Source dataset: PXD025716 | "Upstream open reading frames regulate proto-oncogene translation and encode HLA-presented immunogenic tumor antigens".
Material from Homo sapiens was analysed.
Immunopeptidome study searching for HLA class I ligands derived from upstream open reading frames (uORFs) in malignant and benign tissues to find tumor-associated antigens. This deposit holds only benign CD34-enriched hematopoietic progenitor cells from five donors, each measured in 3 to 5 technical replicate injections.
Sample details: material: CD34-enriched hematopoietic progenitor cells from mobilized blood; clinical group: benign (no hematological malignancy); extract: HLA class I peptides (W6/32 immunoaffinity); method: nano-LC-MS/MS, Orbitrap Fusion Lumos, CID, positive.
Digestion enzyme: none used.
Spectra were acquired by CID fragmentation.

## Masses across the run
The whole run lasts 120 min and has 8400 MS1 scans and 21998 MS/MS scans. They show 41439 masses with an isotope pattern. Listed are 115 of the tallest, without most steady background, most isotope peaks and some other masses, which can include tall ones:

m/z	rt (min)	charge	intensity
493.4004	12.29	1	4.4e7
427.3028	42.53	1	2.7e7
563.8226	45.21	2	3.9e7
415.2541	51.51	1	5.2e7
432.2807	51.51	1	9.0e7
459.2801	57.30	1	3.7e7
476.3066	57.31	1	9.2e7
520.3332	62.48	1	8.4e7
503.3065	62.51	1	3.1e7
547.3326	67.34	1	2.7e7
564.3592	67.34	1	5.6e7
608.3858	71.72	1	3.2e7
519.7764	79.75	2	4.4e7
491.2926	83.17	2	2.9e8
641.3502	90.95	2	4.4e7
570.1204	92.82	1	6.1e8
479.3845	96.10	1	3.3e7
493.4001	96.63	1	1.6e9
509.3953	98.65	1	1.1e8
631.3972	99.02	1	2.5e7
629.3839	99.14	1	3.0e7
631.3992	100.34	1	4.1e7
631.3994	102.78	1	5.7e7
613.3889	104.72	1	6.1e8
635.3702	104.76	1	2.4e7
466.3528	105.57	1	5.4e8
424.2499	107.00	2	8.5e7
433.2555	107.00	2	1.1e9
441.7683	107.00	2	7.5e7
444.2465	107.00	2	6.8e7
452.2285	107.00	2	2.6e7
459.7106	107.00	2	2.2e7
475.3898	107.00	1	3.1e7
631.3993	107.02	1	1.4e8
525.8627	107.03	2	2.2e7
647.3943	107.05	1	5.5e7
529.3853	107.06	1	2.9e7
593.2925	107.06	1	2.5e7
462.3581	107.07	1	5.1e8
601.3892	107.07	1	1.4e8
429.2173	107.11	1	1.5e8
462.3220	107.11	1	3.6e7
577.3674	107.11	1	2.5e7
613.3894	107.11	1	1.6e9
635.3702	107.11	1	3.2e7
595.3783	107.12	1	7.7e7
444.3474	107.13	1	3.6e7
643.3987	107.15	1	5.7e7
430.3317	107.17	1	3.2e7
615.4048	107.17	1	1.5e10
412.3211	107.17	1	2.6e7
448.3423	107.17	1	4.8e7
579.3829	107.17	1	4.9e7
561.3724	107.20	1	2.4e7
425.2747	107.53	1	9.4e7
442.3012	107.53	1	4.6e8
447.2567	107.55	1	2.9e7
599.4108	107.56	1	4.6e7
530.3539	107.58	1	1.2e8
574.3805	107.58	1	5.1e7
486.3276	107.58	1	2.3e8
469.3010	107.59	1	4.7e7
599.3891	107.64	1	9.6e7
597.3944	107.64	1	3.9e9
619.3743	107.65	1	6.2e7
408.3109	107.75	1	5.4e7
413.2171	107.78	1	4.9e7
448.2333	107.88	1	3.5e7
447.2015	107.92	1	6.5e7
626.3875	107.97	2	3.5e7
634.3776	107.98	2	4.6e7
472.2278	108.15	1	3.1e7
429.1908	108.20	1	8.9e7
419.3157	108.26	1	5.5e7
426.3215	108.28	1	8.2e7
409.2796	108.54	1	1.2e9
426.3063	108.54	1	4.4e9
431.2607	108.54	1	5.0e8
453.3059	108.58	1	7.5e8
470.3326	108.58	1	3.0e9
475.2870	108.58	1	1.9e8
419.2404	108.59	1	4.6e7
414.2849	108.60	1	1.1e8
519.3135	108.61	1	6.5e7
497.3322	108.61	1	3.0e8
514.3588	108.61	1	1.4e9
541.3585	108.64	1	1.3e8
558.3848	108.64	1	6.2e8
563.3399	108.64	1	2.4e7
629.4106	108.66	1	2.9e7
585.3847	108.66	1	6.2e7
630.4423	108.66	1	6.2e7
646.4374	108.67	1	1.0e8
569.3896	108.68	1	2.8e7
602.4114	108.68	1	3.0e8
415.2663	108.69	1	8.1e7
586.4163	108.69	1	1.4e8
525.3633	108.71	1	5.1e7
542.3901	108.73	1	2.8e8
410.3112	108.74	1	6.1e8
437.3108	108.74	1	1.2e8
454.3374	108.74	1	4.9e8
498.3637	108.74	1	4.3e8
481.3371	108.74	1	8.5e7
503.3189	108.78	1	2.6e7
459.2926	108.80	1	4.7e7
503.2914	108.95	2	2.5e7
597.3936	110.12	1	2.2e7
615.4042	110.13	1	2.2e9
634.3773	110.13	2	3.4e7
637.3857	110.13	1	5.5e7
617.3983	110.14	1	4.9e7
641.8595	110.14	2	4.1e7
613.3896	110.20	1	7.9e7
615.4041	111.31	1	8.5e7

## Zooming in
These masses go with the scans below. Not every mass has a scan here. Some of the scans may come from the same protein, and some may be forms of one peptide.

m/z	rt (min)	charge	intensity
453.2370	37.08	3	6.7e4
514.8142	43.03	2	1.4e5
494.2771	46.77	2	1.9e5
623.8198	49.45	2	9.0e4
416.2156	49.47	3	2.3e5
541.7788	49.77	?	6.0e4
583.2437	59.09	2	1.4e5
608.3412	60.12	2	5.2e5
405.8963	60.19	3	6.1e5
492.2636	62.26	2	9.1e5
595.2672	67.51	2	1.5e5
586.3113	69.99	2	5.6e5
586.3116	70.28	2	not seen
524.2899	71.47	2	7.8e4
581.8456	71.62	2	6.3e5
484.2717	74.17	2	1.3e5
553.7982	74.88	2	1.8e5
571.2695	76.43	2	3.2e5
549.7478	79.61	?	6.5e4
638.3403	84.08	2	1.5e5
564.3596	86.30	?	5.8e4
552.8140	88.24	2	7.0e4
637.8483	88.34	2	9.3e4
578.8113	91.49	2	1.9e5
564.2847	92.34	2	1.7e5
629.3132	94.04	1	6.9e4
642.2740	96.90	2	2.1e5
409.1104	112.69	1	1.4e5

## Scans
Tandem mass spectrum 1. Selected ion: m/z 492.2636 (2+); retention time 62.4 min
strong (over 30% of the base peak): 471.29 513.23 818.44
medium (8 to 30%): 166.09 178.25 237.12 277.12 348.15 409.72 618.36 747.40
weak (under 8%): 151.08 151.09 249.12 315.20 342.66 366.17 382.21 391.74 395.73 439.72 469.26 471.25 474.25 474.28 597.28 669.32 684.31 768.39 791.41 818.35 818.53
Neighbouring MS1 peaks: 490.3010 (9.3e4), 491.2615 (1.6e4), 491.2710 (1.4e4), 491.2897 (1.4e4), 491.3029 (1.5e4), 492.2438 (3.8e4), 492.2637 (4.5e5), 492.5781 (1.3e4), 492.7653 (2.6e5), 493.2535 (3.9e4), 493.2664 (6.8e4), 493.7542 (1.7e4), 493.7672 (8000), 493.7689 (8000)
Matched peaks: {"166.09": "y1 +F", "237.12": "y2 +A", "366.17": "y3 +E", "513.23": "y4 +F", "669.32": "y6 +GV", "768.39": "y7 +V", "315.20": "b3 +KSV", "471.29": "b5 +GV", "618.36": "b6 +F", "747.40": "b7 +E", "818.44": "b8 +A", "409.72": "b8^2+", "348.15": "y3-H2O", "249.12": "int(FE-CO)", "277.12": "int(FE)"}
Sequence: KSVGVFEAF [99%]

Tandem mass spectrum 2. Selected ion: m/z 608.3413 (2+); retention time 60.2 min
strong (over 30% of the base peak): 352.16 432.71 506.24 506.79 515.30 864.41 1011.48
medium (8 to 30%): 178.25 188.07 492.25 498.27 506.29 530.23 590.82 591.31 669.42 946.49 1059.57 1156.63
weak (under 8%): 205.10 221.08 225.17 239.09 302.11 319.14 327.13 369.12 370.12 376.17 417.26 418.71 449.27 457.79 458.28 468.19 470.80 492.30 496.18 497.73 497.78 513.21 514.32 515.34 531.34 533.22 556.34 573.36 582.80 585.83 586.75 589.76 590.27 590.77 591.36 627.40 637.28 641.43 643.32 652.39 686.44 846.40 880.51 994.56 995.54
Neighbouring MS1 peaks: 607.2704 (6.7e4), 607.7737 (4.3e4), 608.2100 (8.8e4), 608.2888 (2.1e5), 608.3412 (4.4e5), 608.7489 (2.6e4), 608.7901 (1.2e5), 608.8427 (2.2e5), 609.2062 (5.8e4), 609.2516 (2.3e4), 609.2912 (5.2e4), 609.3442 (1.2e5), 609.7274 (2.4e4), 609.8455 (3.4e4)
Matched peaks: {"205.10": "y1 +W", "319.14": "y2 +N", "530.23": "y4 +PN", "643.32": "y5 +L", "946.49": "y7 +FR", "1059.57": "y8 +I", "417.26": "b3 +RIF", "573.36": "b4 +R", "686.44": "b5 +L", "449.27": "b7^2+ +PN", "506.29": "b8^2+ +N", "302.11": "y2-NH3", "513.21": "y4-NH3", "556.34": "b4-NH3", "669.42": "b5-NH3", "880.51": "b7-NH3", "994.56": "b8-NH3", "497.78": "b8-NH3^2+"}
Sequence: RIFRLPNNW [99%]

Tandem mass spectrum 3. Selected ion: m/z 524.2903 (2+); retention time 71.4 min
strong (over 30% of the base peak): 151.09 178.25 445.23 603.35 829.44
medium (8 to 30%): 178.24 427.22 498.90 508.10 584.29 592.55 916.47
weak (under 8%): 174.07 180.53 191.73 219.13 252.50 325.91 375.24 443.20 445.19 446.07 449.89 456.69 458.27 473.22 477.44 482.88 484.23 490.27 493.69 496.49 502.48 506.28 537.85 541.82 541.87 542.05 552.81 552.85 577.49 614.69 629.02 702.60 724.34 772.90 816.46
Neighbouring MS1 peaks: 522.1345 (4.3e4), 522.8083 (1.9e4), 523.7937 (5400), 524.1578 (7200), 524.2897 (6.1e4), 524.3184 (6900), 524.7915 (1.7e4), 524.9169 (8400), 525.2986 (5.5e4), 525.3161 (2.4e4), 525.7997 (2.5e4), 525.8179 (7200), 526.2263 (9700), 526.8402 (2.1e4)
Matched peaks: {"219.13": "y2 +SL", "445.23": "y4 +PE", "375.24": "b3 +KVF", "490.27": "b4 +D", "603.35": "b5 +L", "829.44": "b7 +PE", "916.47": "b8 +S", "427.22": "y4-H2O"}
Sequence: KVFDLPESL [99%]

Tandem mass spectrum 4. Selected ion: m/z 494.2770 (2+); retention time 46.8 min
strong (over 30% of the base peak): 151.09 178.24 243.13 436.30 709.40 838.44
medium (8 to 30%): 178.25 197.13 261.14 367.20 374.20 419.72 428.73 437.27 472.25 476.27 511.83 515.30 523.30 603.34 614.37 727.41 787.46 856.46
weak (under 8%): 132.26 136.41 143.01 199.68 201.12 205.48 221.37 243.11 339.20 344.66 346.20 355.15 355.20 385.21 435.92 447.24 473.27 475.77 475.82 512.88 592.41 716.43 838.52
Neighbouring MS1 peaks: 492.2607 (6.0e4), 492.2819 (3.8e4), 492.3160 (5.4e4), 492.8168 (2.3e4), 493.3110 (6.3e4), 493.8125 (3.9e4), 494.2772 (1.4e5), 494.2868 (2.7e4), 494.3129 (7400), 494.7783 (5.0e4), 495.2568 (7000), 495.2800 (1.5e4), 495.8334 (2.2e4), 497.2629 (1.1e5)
Matched peaks: {"261.14": "y2 +EL", "447.24": "y4 +SV", "603.34": "y5 +R", "716.43": "y6 +I", "787.46": "y7 +A", "385.21": "b4", "727.41": "b7 +RSV", "856.46": "b8 +E", "428.73": "b8^2+", "243.13": "y2-H2O", "367.20": "b4-H2O", "523.30": "b5-H2O", "709.40": "b7-H2O", "355.20": "b7-H2O^2+", "838.44": "b8-H2O", "419.72": "b8-H2O^2+", "472.25": "int(RSVE)"}
Sequence: EAAIRSVEL [99%]

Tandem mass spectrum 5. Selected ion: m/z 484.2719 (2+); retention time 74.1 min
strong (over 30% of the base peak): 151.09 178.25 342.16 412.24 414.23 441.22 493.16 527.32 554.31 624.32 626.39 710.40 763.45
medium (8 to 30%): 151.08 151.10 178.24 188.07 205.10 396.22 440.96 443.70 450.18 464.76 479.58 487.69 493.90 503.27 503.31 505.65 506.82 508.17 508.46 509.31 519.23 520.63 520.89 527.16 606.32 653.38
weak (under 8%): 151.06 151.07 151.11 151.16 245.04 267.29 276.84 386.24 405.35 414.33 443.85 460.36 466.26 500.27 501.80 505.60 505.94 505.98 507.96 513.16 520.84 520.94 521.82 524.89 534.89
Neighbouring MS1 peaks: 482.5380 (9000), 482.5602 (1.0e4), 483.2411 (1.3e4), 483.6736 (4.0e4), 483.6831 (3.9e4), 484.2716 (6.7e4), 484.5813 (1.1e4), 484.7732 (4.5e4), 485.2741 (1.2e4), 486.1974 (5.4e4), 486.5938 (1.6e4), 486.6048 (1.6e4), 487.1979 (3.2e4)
Matched peaks: {"205.10": "y1 +W", "342.16": "y2 +H", "441.22": "y3 +V", "554.31": "y4 +L", "653.38": "y5 +V", "710.40": "y6 +G", "412.24": "y7^2+ +L", "414.23": "b5", "527.32": "b6 +L", "626.39": "b7 +V", "763.45": "b8 +H", "396.22": "b5-H2O", "509.31": "b6-H2O", "386.24": "a5"}
Sequence: GSLGVLVHW [99%]

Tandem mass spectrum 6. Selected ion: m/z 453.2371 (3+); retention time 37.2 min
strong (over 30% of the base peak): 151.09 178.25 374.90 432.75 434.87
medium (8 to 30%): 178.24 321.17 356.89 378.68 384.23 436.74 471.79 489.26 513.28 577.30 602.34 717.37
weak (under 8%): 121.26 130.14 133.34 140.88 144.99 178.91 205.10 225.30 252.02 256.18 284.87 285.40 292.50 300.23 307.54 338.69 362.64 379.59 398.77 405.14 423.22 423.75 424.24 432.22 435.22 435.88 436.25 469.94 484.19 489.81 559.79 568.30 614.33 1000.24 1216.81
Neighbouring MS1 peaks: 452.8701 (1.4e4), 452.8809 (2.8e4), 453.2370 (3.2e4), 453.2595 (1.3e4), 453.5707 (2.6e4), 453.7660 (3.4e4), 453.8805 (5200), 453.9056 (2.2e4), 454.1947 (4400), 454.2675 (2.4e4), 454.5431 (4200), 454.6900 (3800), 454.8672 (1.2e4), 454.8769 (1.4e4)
Matched peaks: {"205.10": "y1 +W", "489.26": "y3 +RQ", "602.34": "y4 +L", "717.37": "y5 +D", "423.22": "y6^2+ +Q", "256.18": "b2 +RV", "384.23": "b3 +Q", "513.28": "b4 +E", "321.17": "b5^2+ +Q", "378.68": "b6^2+ +D", "435.22": "b7^2+ +L", "577.30": "b9^2+ +RQ", "568.30": "b9-H2O^2+"}
Sequence: RVQEQDLRQW [99%]

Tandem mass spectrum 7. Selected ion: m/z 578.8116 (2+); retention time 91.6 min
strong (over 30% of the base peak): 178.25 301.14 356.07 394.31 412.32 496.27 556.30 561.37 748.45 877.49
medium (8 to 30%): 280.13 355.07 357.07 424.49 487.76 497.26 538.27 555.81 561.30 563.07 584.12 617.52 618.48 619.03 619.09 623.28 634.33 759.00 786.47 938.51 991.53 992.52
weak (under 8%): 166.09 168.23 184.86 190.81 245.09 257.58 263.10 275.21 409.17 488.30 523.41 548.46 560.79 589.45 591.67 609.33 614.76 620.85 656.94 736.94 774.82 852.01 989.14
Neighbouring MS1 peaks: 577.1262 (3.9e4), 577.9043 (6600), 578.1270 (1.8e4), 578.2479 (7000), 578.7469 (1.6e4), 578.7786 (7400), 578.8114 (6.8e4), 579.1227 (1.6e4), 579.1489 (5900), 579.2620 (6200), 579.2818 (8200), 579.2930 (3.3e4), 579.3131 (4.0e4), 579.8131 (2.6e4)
Matched peaks: {"166.09": "y1 +F", "280.13": "y2 +N", "409.17": "y3 +E", "938.51": "y7", "488.30": "b4", "748.45": "b6 +FL", "877.49": "b7 +E", "991.53": "b8 +N", "496.27": "b8^2+", "263.10": "y2-NH3", "992.52": "y8-NH3", "487.76": "b8-NH3^2+"}
Sequence: FALRFLENF [99%]

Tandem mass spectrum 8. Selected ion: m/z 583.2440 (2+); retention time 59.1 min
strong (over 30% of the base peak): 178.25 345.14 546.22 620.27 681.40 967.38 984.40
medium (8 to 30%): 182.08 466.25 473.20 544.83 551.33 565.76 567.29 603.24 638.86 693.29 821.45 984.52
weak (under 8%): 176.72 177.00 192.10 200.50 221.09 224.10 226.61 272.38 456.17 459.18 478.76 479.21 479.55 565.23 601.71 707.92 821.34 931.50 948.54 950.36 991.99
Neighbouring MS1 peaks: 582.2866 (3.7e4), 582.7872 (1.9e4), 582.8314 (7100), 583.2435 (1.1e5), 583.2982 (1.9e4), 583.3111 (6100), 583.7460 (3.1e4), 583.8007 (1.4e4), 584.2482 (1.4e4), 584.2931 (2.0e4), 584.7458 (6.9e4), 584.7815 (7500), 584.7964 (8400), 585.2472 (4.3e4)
Matched peaks: {"182.08": "y1 +Y", "345.14": "y2 +Y", "459.18": "y3 +N", "546.22": "y4 +S", "693.29": "y5 +F", "473.20": "b5", "620.27": "b6 +F", "821.34": "b8 +SN", "984.40": "b9 +Y", "456.17": "b5-NH3", "603.24": "b6-NH3", "967.38": "b9-NH3"}
Sequence: VSDGNFSNYY [99%]

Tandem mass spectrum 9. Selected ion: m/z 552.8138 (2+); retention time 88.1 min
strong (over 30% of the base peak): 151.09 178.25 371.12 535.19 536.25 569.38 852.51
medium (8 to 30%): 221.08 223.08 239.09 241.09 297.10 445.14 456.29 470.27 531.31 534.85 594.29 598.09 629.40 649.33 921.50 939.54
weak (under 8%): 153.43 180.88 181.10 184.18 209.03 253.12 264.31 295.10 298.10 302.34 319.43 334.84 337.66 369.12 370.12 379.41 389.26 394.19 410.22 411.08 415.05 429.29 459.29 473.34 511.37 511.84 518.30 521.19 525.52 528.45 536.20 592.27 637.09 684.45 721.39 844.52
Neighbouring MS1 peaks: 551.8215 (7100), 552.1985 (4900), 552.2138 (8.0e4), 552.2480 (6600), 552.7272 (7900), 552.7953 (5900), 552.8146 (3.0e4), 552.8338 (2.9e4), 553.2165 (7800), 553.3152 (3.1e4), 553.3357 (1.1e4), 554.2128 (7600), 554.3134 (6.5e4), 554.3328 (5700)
Matched peaks: {"253.12": "y2 +SF", "536.25": "y4 +PW", "649.33": "y5 +L", "456.29": "b4", "569.38": "b5 +L", "852.51": "b7 +PW", "939.54": "b8 +S", "470.27": "b8^2+"}
Sequence: RSLVLPWSF [99%]

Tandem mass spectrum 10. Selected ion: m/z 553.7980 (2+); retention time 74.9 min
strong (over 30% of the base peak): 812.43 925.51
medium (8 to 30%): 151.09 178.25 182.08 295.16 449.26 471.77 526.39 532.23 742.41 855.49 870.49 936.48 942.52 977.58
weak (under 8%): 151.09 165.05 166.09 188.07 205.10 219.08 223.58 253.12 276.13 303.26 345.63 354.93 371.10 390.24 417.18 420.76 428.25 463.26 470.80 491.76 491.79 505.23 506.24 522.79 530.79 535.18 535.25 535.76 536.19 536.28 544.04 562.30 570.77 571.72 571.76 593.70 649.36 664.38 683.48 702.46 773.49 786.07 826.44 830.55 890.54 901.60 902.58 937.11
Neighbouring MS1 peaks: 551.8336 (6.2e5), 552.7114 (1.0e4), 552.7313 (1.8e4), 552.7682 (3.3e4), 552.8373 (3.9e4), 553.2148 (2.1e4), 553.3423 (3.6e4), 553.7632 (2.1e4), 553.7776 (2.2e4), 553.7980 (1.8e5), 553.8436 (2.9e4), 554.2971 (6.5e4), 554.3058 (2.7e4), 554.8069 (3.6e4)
Matched peaks: {"182.08": "y1 +Y", "295.16": "y2 +L", "936.48": "y7", "536.28": "b5", "649.36": "b6 +L", "812.43": "b7 +Y", "925.51": "b8 +L", "463.26": "b8^2+", "390.24": "int(LYL)"}
Sequence: VADLHLYLY [99%]
Apparently also in the isolation window: KSLLKIFAW, 2+, precursor 553.34. Ions: y1 205.10, y2 276.13, y5 664.38, b6 683.48, b7 830.55, y8 977.58

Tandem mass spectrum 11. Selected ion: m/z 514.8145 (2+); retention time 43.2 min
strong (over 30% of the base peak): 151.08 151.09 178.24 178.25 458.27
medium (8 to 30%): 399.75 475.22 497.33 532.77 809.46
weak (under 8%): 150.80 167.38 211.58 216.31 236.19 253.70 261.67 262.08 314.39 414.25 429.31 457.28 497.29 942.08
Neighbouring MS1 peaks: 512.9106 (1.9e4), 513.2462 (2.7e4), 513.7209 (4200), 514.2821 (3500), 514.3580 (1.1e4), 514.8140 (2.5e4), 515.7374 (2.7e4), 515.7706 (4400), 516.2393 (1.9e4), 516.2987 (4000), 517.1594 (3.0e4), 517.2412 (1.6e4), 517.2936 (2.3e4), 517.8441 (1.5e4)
Matched peaks: none made
Sequence: not identified

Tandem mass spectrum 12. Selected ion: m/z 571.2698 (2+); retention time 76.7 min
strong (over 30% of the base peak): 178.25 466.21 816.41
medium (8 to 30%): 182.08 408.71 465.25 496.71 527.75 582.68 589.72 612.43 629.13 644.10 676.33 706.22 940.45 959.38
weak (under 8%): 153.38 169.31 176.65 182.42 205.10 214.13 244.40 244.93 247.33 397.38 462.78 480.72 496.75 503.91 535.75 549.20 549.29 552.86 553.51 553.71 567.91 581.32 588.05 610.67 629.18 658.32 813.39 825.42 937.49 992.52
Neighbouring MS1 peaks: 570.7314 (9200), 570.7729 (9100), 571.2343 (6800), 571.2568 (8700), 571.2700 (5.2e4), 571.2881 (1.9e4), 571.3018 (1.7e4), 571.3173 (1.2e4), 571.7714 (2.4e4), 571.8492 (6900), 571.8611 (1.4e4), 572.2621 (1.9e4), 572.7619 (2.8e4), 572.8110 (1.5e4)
Matched peaks: {"182.08": "y1 +Y", "466.21": "y3 +HF", "825.42": "y6 +FLV", "940.45": "y7 +D", "676.33": "b6", "813.39": "b7 +H", "658.32": "b6-H2O"}
Sequence: NSDFLVHFY [99%]

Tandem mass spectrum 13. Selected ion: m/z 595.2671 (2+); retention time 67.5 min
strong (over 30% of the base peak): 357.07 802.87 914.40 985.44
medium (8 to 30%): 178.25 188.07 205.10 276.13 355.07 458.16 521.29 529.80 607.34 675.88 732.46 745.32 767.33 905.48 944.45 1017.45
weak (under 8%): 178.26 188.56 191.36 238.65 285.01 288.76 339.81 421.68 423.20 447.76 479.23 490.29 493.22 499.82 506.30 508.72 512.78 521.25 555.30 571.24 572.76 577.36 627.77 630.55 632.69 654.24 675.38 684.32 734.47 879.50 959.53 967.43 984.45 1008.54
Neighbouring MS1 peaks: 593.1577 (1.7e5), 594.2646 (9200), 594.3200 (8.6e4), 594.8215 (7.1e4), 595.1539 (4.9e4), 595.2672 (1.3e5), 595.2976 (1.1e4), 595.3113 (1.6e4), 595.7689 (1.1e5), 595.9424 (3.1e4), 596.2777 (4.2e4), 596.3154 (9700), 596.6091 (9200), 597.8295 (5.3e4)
Matched peaks: {"205.10": "y1 +W", "276.13": "y2 +A", "423.20": "y3 +F", "1017.45": "y8", "654.24": "b6", "767.33": "b7 +I", "914.40": "b8 +F", "985.44": "b9 +A", "493.22": "b9^2+", "967.43": "b9-H2O"}
Sequence: ATDDNHIFAW [99%]

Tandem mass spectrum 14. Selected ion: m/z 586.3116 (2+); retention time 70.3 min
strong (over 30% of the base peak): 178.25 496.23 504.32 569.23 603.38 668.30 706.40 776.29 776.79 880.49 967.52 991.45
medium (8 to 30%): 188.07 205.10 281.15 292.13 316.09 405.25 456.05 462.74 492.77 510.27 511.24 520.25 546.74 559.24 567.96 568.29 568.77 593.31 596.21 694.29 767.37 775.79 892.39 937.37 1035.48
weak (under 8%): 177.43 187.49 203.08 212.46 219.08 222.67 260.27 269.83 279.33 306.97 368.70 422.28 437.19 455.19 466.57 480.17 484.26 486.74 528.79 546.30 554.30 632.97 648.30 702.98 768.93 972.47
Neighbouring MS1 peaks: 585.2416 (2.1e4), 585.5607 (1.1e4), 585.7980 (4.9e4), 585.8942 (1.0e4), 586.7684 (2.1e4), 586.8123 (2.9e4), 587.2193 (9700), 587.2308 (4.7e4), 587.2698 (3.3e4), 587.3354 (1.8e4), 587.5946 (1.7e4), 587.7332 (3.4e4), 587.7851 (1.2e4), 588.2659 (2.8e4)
Matched peaks: {"205.10": "y1 +W", "292.13": "y2 +S", "455.19": "y3 +Y", "569.23": "y5 +GG", "668.30": "y6 +V", "767.37": "y7 +V", "405.25": "b3 +KIY", "504.32": "b4 +V", "603.38": "b5 +V", "880.49": "b8 +GGY", "967.52": "b9 +S", "484.26": "b9^2+"}
Sequence: KIYVVGGYSW [99%]

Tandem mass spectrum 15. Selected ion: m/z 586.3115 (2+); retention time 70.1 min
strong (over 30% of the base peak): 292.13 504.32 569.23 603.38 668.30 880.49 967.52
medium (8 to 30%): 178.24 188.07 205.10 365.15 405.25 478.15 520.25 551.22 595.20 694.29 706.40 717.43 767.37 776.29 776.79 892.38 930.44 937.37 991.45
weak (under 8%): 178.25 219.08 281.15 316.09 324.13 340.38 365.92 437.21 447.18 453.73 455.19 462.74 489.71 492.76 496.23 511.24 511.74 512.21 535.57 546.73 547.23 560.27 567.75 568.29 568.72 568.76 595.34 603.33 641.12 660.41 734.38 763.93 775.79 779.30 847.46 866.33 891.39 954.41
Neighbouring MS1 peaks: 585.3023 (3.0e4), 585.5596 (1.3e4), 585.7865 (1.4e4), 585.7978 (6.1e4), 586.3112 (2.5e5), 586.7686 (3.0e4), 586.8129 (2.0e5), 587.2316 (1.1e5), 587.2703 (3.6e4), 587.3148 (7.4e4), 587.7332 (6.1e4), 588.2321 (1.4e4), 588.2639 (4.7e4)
The same precursor as scan 14 and at about the same time. Recurring here: that scan's b8, b9, y1, y2, y3, y5, y6 and y7.
Matched peaks: {"205.10": "y1 +W", "292.13": "y2 +S", "455.19": "y3 +Y", "512.21": "y4 +G", "569.23": "y5 +G", "668.30": "y6 +V", "767.37": "y7 +V", "930.44": "y8 +Y", "405.25": "b3 +KIY", "504.32": "b4 +V", "603.38": "b5 +V", "660.41": "b6 +G", "717.43": "b7 +G", "880.49": "b8 +Y", "967.52": "b9 +S", "551.22": "y5-H2O", "365.15": "int(GGYS)"}
Sequence: KIYVVGGYSW [99%]

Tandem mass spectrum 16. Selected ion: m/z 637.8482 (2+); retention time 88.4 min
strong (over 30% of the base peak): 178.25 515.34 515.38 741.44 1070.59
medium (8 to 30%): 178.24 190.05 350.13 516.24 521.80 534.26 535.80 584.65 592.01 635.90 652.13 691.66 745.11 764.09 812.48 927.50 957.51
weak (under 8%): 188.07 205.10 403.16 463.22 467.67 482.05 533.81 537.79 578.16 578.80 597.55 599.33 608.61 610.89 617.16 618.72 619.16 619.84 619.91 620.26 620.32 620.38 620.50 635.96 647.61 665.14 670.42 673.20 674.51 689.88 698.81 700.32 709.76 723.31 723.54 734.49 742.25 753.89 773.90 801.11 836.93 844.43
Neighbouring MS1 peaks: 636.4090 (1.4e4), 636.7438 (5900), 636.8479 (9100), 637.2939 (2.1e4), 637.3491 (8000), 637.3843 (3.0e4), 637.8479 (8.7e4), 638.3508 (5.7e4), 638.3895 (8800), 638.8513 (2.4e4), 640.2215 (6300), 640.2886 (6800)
Matched peaks: {"205.10": "y1 +W", "741.44": "y6", "812.48": "y7 +A", "927.50": "y8 +D", "537.79": "y9^2+ +F", "463.22": "b4", "534.26": "b5 +A", "844.43": "b8 +PGR", "957.51": "b9 +L", "1070.59": "b10 +L", "535.80": "b10^2+", "516.24": "b5-H2O", "350.13": "int(SFD)"}
Sequence: LSFDAPGRLLW [99%]

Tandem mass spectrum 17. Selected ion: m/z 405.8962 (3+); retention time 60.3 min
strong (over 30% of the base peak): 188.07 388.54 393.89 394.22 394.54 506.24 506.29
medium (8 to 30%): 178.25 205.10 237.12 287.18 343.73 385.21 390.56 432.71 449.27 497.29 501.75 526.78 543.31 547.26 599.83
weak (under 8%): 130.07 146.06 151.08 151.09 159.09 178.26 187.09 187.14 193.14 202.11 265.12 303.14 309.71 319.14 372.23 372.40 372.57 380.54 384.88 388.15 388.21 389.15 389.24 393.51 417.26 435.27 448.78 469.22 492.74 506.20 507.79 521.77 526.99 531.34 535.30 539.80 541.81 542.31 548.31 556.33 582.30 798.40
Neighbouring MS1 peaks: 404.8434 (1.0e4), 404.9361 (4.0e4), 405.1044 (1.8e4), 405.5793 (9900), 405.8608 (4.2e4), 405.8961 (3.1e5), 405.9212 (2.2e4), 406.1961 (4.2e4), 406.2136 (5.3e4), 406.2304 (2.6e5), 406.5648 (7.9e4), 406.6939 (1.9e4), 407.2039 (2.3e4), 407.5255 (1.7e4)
Same neutral mass as scan 2, in a different charge state and at about the same time. Recurring here: that scan's b3, b7^2+, b8^2+, y1 and y2.
Matched peaks: {"205.10": "y1 +W", "319.14": "y2 +N", "417.26": "b3 +RIF", "287.18": "b4^2+ +R", "343.73": "b5^2+ +L", "449.27": "b7^2+ +PN", "506.29": "b8^2+ +N", "187.09": "y1-H2O", "521.77": "y8-NH3^2+", "556.33": "b4-NH3", "497.29": "b8-H2O^2+", "159.09": "immonium W"}
Sequence: RIFRLPNNW [99%]

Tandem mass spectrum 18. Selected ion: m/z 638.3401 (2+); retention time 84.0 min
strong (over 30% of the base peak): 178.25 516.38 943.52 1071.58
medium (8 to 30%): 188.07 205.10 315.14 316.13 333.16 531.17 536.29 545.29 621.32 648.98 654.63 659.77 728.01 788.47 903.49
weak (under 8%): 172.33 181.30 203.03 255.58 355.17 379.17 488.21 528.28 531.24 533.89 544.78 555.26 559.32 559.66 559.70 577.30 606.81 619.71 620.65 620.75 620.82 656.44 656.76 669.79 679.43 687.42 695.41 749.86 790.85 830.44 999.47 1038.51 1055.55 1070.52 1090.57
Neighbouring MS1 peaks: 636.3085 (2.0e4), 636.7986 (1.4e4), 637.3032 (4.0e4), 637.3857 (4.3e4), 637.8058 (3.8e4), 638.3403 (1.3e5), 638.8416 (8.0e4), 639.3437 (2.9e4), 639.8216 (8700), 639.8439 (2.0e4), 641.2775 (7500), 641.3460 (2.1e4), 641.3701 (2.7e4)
Matched peaks: {"205.10": "y1 +W", "333.16": "y2 +Q", "559.32": "y4 +LI", "687.42": "y5 +K", "788.47": "y6 +T", "903.49": "y7 +D", "545.29": "y8^2+ +W", "488.21": "b4", "830.44": "b7 +TKL", "943.52": "b8 +I", "1071.58": "b9 +Q", "536.29": "b9^2+", "315.14": "y2-H2O", "316.13": "y2-NH3", "355.17": "b3-H2O"}
Sequence: VSWDTKLIQW [99%]

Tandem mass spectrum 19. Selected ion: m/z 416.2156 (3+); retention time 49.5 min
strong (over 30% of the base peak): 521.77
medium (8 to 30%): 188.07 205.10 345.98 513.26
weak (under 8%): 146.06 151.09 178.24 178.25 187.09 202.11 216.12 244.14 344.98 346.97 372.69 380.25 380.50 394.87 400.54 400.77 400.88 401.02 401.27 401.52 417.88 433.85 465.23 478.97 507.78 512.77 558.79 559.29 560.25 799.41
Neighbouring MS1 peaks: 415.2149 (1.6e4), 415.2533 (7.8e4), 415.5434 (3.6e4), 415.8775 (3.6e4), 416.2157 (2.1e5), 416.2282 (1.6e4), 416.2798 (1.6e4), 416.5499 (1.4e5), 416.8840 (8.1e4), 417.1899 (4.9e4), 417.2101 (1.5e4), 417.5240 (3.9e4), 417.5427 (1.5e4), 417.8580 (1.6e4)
Matched peaks: {"205.10": "y1 +W", "244.14": "b2 +RS", "465.23": "b7^2+", "521.77": "b8^2+ +L", "187.09": "y1-H2O", "512.77": "b8-H2O^2+", "513.26": "b8-NH3^2+"}
Sequence: RSKNQEWLW [90%]

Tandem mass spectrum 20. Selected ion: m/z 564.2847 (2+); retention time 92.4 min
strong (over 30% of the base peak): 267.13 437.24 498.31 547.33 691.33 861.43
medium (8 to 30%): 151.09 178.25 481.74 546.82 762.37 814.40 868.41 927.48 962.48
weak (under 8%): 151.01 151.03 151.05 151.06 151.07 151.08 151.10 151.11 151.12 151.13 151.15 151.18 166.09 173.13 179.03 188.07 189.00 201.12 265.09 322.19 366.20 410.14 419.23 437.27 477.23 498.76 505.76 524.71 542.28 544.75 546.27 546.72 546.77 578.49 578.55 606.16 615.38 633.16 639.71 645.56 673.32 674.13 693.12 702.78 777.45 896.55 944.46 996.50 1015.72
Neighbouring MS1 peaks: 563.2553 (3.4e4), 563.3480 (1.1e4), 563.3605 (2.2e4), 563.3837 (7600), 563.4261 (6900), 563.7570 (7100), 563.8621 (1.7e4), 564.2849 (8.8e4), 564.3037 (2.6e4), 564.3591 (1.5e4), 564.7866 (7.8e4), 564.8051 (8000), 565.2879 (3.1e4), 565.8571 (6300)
Matched peaks: {"166.09": "y1 +F", "267.13": "y2 +T", "366.20": "y3 +V", "437.24": "y4 +A", "201.12": "b2 +VT", "477.23": "b4 +FE", "691.33": "b6 +DV", "762.37": "b7 +A", "861.43": "b8 +V", "962.48": "b9 +T", "419.23": "y4-H2O", "673.32": "b6-H2O", "173.13": "a2"}
Sequence: VTFEDVAVTF [99%]

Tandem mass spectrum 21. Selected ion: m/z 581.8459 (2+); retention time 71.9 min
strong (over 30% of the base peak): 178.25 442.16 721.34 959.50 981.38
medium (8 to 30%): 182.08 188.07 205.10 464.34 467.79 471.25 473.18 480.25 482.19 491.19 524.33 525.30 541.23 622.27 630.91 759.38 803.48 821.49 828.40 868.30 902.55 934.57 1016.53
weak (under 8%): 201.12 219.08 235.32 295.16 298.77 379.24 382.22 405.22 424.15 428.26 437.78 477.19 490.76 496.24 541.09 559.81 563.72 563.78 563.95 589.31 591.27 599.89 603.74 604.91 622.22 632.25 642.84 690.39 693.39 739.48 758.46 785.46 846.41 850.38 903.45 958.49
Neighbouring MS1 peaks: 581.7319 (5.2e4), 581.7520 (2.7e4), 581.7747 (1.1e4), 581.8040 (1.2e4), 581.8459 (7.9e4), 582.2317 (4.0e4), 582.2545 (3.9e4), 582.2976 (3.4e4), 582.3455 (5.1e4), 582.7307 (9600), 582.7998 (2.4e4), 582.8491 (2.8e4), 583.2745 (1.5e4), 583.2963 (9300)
Matched peaks: {"182.08": "y1 +Y", "295.16": "y2 +I", "821.49": "y6", "934.57": "y7 +I", "467.79": "y7^2+", "524.33": "y8^2+ +I", "471.25": "b4", "803.48": "y6-H2O", "201.12": "a2"}
Sequence: DIIEKLRIY [95%]

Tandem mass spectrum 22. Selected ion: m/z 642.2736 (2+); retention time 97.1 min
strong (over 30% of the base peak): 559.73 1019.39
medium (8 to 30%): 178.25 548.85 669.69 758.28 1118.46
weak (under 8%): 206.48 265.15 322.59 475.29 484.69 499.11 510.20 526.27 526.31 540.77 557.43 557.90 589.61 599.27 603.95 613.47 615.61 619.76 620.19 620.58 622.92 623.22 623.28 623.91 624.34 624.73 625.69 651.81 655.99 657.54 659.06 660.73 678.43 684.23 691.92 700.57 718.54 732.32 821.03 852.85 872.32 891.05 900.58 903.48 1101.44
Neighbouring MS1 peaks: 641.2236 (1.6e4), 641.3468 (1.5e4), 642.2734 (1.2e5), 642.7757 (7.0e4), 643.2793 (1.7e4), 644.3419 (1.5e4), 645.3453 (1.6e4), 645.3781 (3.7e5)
Matched peaks: {"265.15": "y2 +VF", "526.27": "y4 +NF", "758.28": "b6", "872.32": "b7 +N", "1019.39": "b8 +F", "1118.46": "b9 +V", "1101.44": "b9-NH3"}
Sequence: AM(ox)FNDYNFVF [90%]

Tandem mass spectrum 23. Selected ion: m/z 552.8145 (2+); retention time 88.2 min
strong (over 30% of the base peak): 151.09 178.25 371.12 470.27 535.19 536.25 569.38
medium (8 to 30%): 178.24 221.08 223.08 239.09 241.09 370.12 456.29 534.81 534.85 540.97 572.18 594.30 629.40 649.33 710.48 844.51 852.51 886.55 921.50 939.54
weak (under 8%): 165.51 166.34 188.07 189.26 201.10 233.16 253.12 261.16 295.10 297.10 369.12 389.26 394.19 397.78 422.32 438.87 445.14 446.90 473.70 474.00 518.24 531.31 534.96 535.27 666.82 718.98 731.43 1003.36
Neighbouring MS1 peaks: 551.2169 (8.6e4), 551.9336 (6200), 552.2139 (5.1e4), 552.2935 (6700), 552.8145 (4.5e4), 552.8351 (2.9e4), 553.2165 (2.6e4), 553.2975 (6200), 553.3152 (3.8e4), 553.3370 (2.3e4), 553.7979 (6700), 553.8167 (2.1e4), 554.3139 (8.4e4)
The same precursor as scan 9 and at about the same time. Recurring here: that scan's b4, b5, b7, b8, b8^2+, y2, y4 and y5.
Matched peaks: {"253.12": "y2 +SF", "536.25": "y4 +PW", "649.33": "y5 +L", "456.29": "b4", "569.38": "b5 +L", "852.51": "b7 +PW", "939.54": "b8 +S", "470.27": "b8^2+", "518.24": "y4-H2O"}
Sequence: RSLVLPWSF [99%]

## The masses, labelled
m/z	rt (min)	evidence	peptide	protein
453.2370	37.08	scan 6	RVQEQDLRQW	CHD1L
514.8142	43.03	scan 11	unknown	-
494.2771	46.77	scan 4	EAAIRSVEL	VPS26C
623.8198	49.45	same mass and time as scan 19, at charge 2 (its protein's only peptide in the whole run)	RSKNQEWLW	ARNT (rests on one peptide)
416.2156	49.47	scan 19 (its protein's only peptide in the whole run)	RSKNQEWLW	ARNT (rests on one peptide)
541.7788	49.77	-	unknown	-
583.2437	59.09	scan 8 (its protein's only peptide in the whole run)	VSDGNFSNYY	TENT5C (rests on one peptide)
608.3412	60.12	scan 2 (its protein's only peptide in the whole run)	RIFRLPNNW	SLA (rests on one peptide)
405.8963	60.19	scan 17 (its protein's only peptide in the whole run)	RIFRLPNNW	SLA (rests on one peptide)
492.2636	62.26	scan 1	KSVGVFEAF	VPS26C
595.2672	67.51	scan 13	ATDDNHIFAW	NEK9
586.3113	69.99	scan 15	KIYVVGGYSW	KLHL9 (or a close relative)
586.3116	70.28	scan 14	KIYVVGGYSW	KLHL9 (or a close relative)
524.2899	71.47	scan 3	KVFDLPESL	KLHL9 (or a close relative)
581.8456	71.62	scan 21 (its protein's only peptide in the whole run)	DIIEKLRIY	TMEM236 (rests on one peptide)
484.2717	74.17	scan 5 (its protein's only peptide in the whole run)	GSLGVLVHW	NAXD (rests on one peptide)
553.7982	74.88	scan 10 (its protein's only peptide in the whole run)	VADLHLYLY	GARS1 (rests on one peptide)
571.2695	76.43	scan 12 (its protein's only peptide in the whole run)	NSDFLVHFY	RALGAPA2 (rests on one peptide)
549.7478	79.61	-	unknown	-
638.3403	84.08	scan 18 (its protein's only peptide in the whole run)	VSWDTKLIQW	KANSL3 (rests on one peptide)
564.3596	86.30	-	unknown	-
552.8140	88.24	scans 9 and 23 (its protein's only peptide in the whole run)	RSLVLPWSF	TOR1AIP2 (rests on one peptide)
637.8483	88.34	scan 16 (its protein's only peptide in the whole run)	LSFDAPGRLLW	WDR13 (rests on one peptide)
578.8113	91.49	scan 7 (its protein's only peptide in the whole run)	FALRFLENF	SCML2 (rests on one peptide)
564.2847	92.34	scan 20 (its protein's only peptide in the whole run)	VTFEDVAVTF	ZNF543 (or a close relative) (rests on one peptide)
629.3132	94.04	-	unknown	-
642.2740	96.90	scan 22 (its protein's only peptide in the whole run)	AM(ox)FNDYNFVF	AMD1 (rests on one peptide)
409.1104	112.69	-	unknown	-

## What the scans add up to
- Scans 1 and 4: 2 peptides of Vacuolar protein sorting-associated protein 26C (VPS26C, O14972). These scans cover residues 54-62 and 203-211 of its 297 residues.
- Scans 3, 14 and 15: 2 peptides of Kelch-like protein 9 (KLHL9, Q9P2J3). These scans cover residues 546-555 and 576-584 of its 617 residues. Each could also come from a close relative.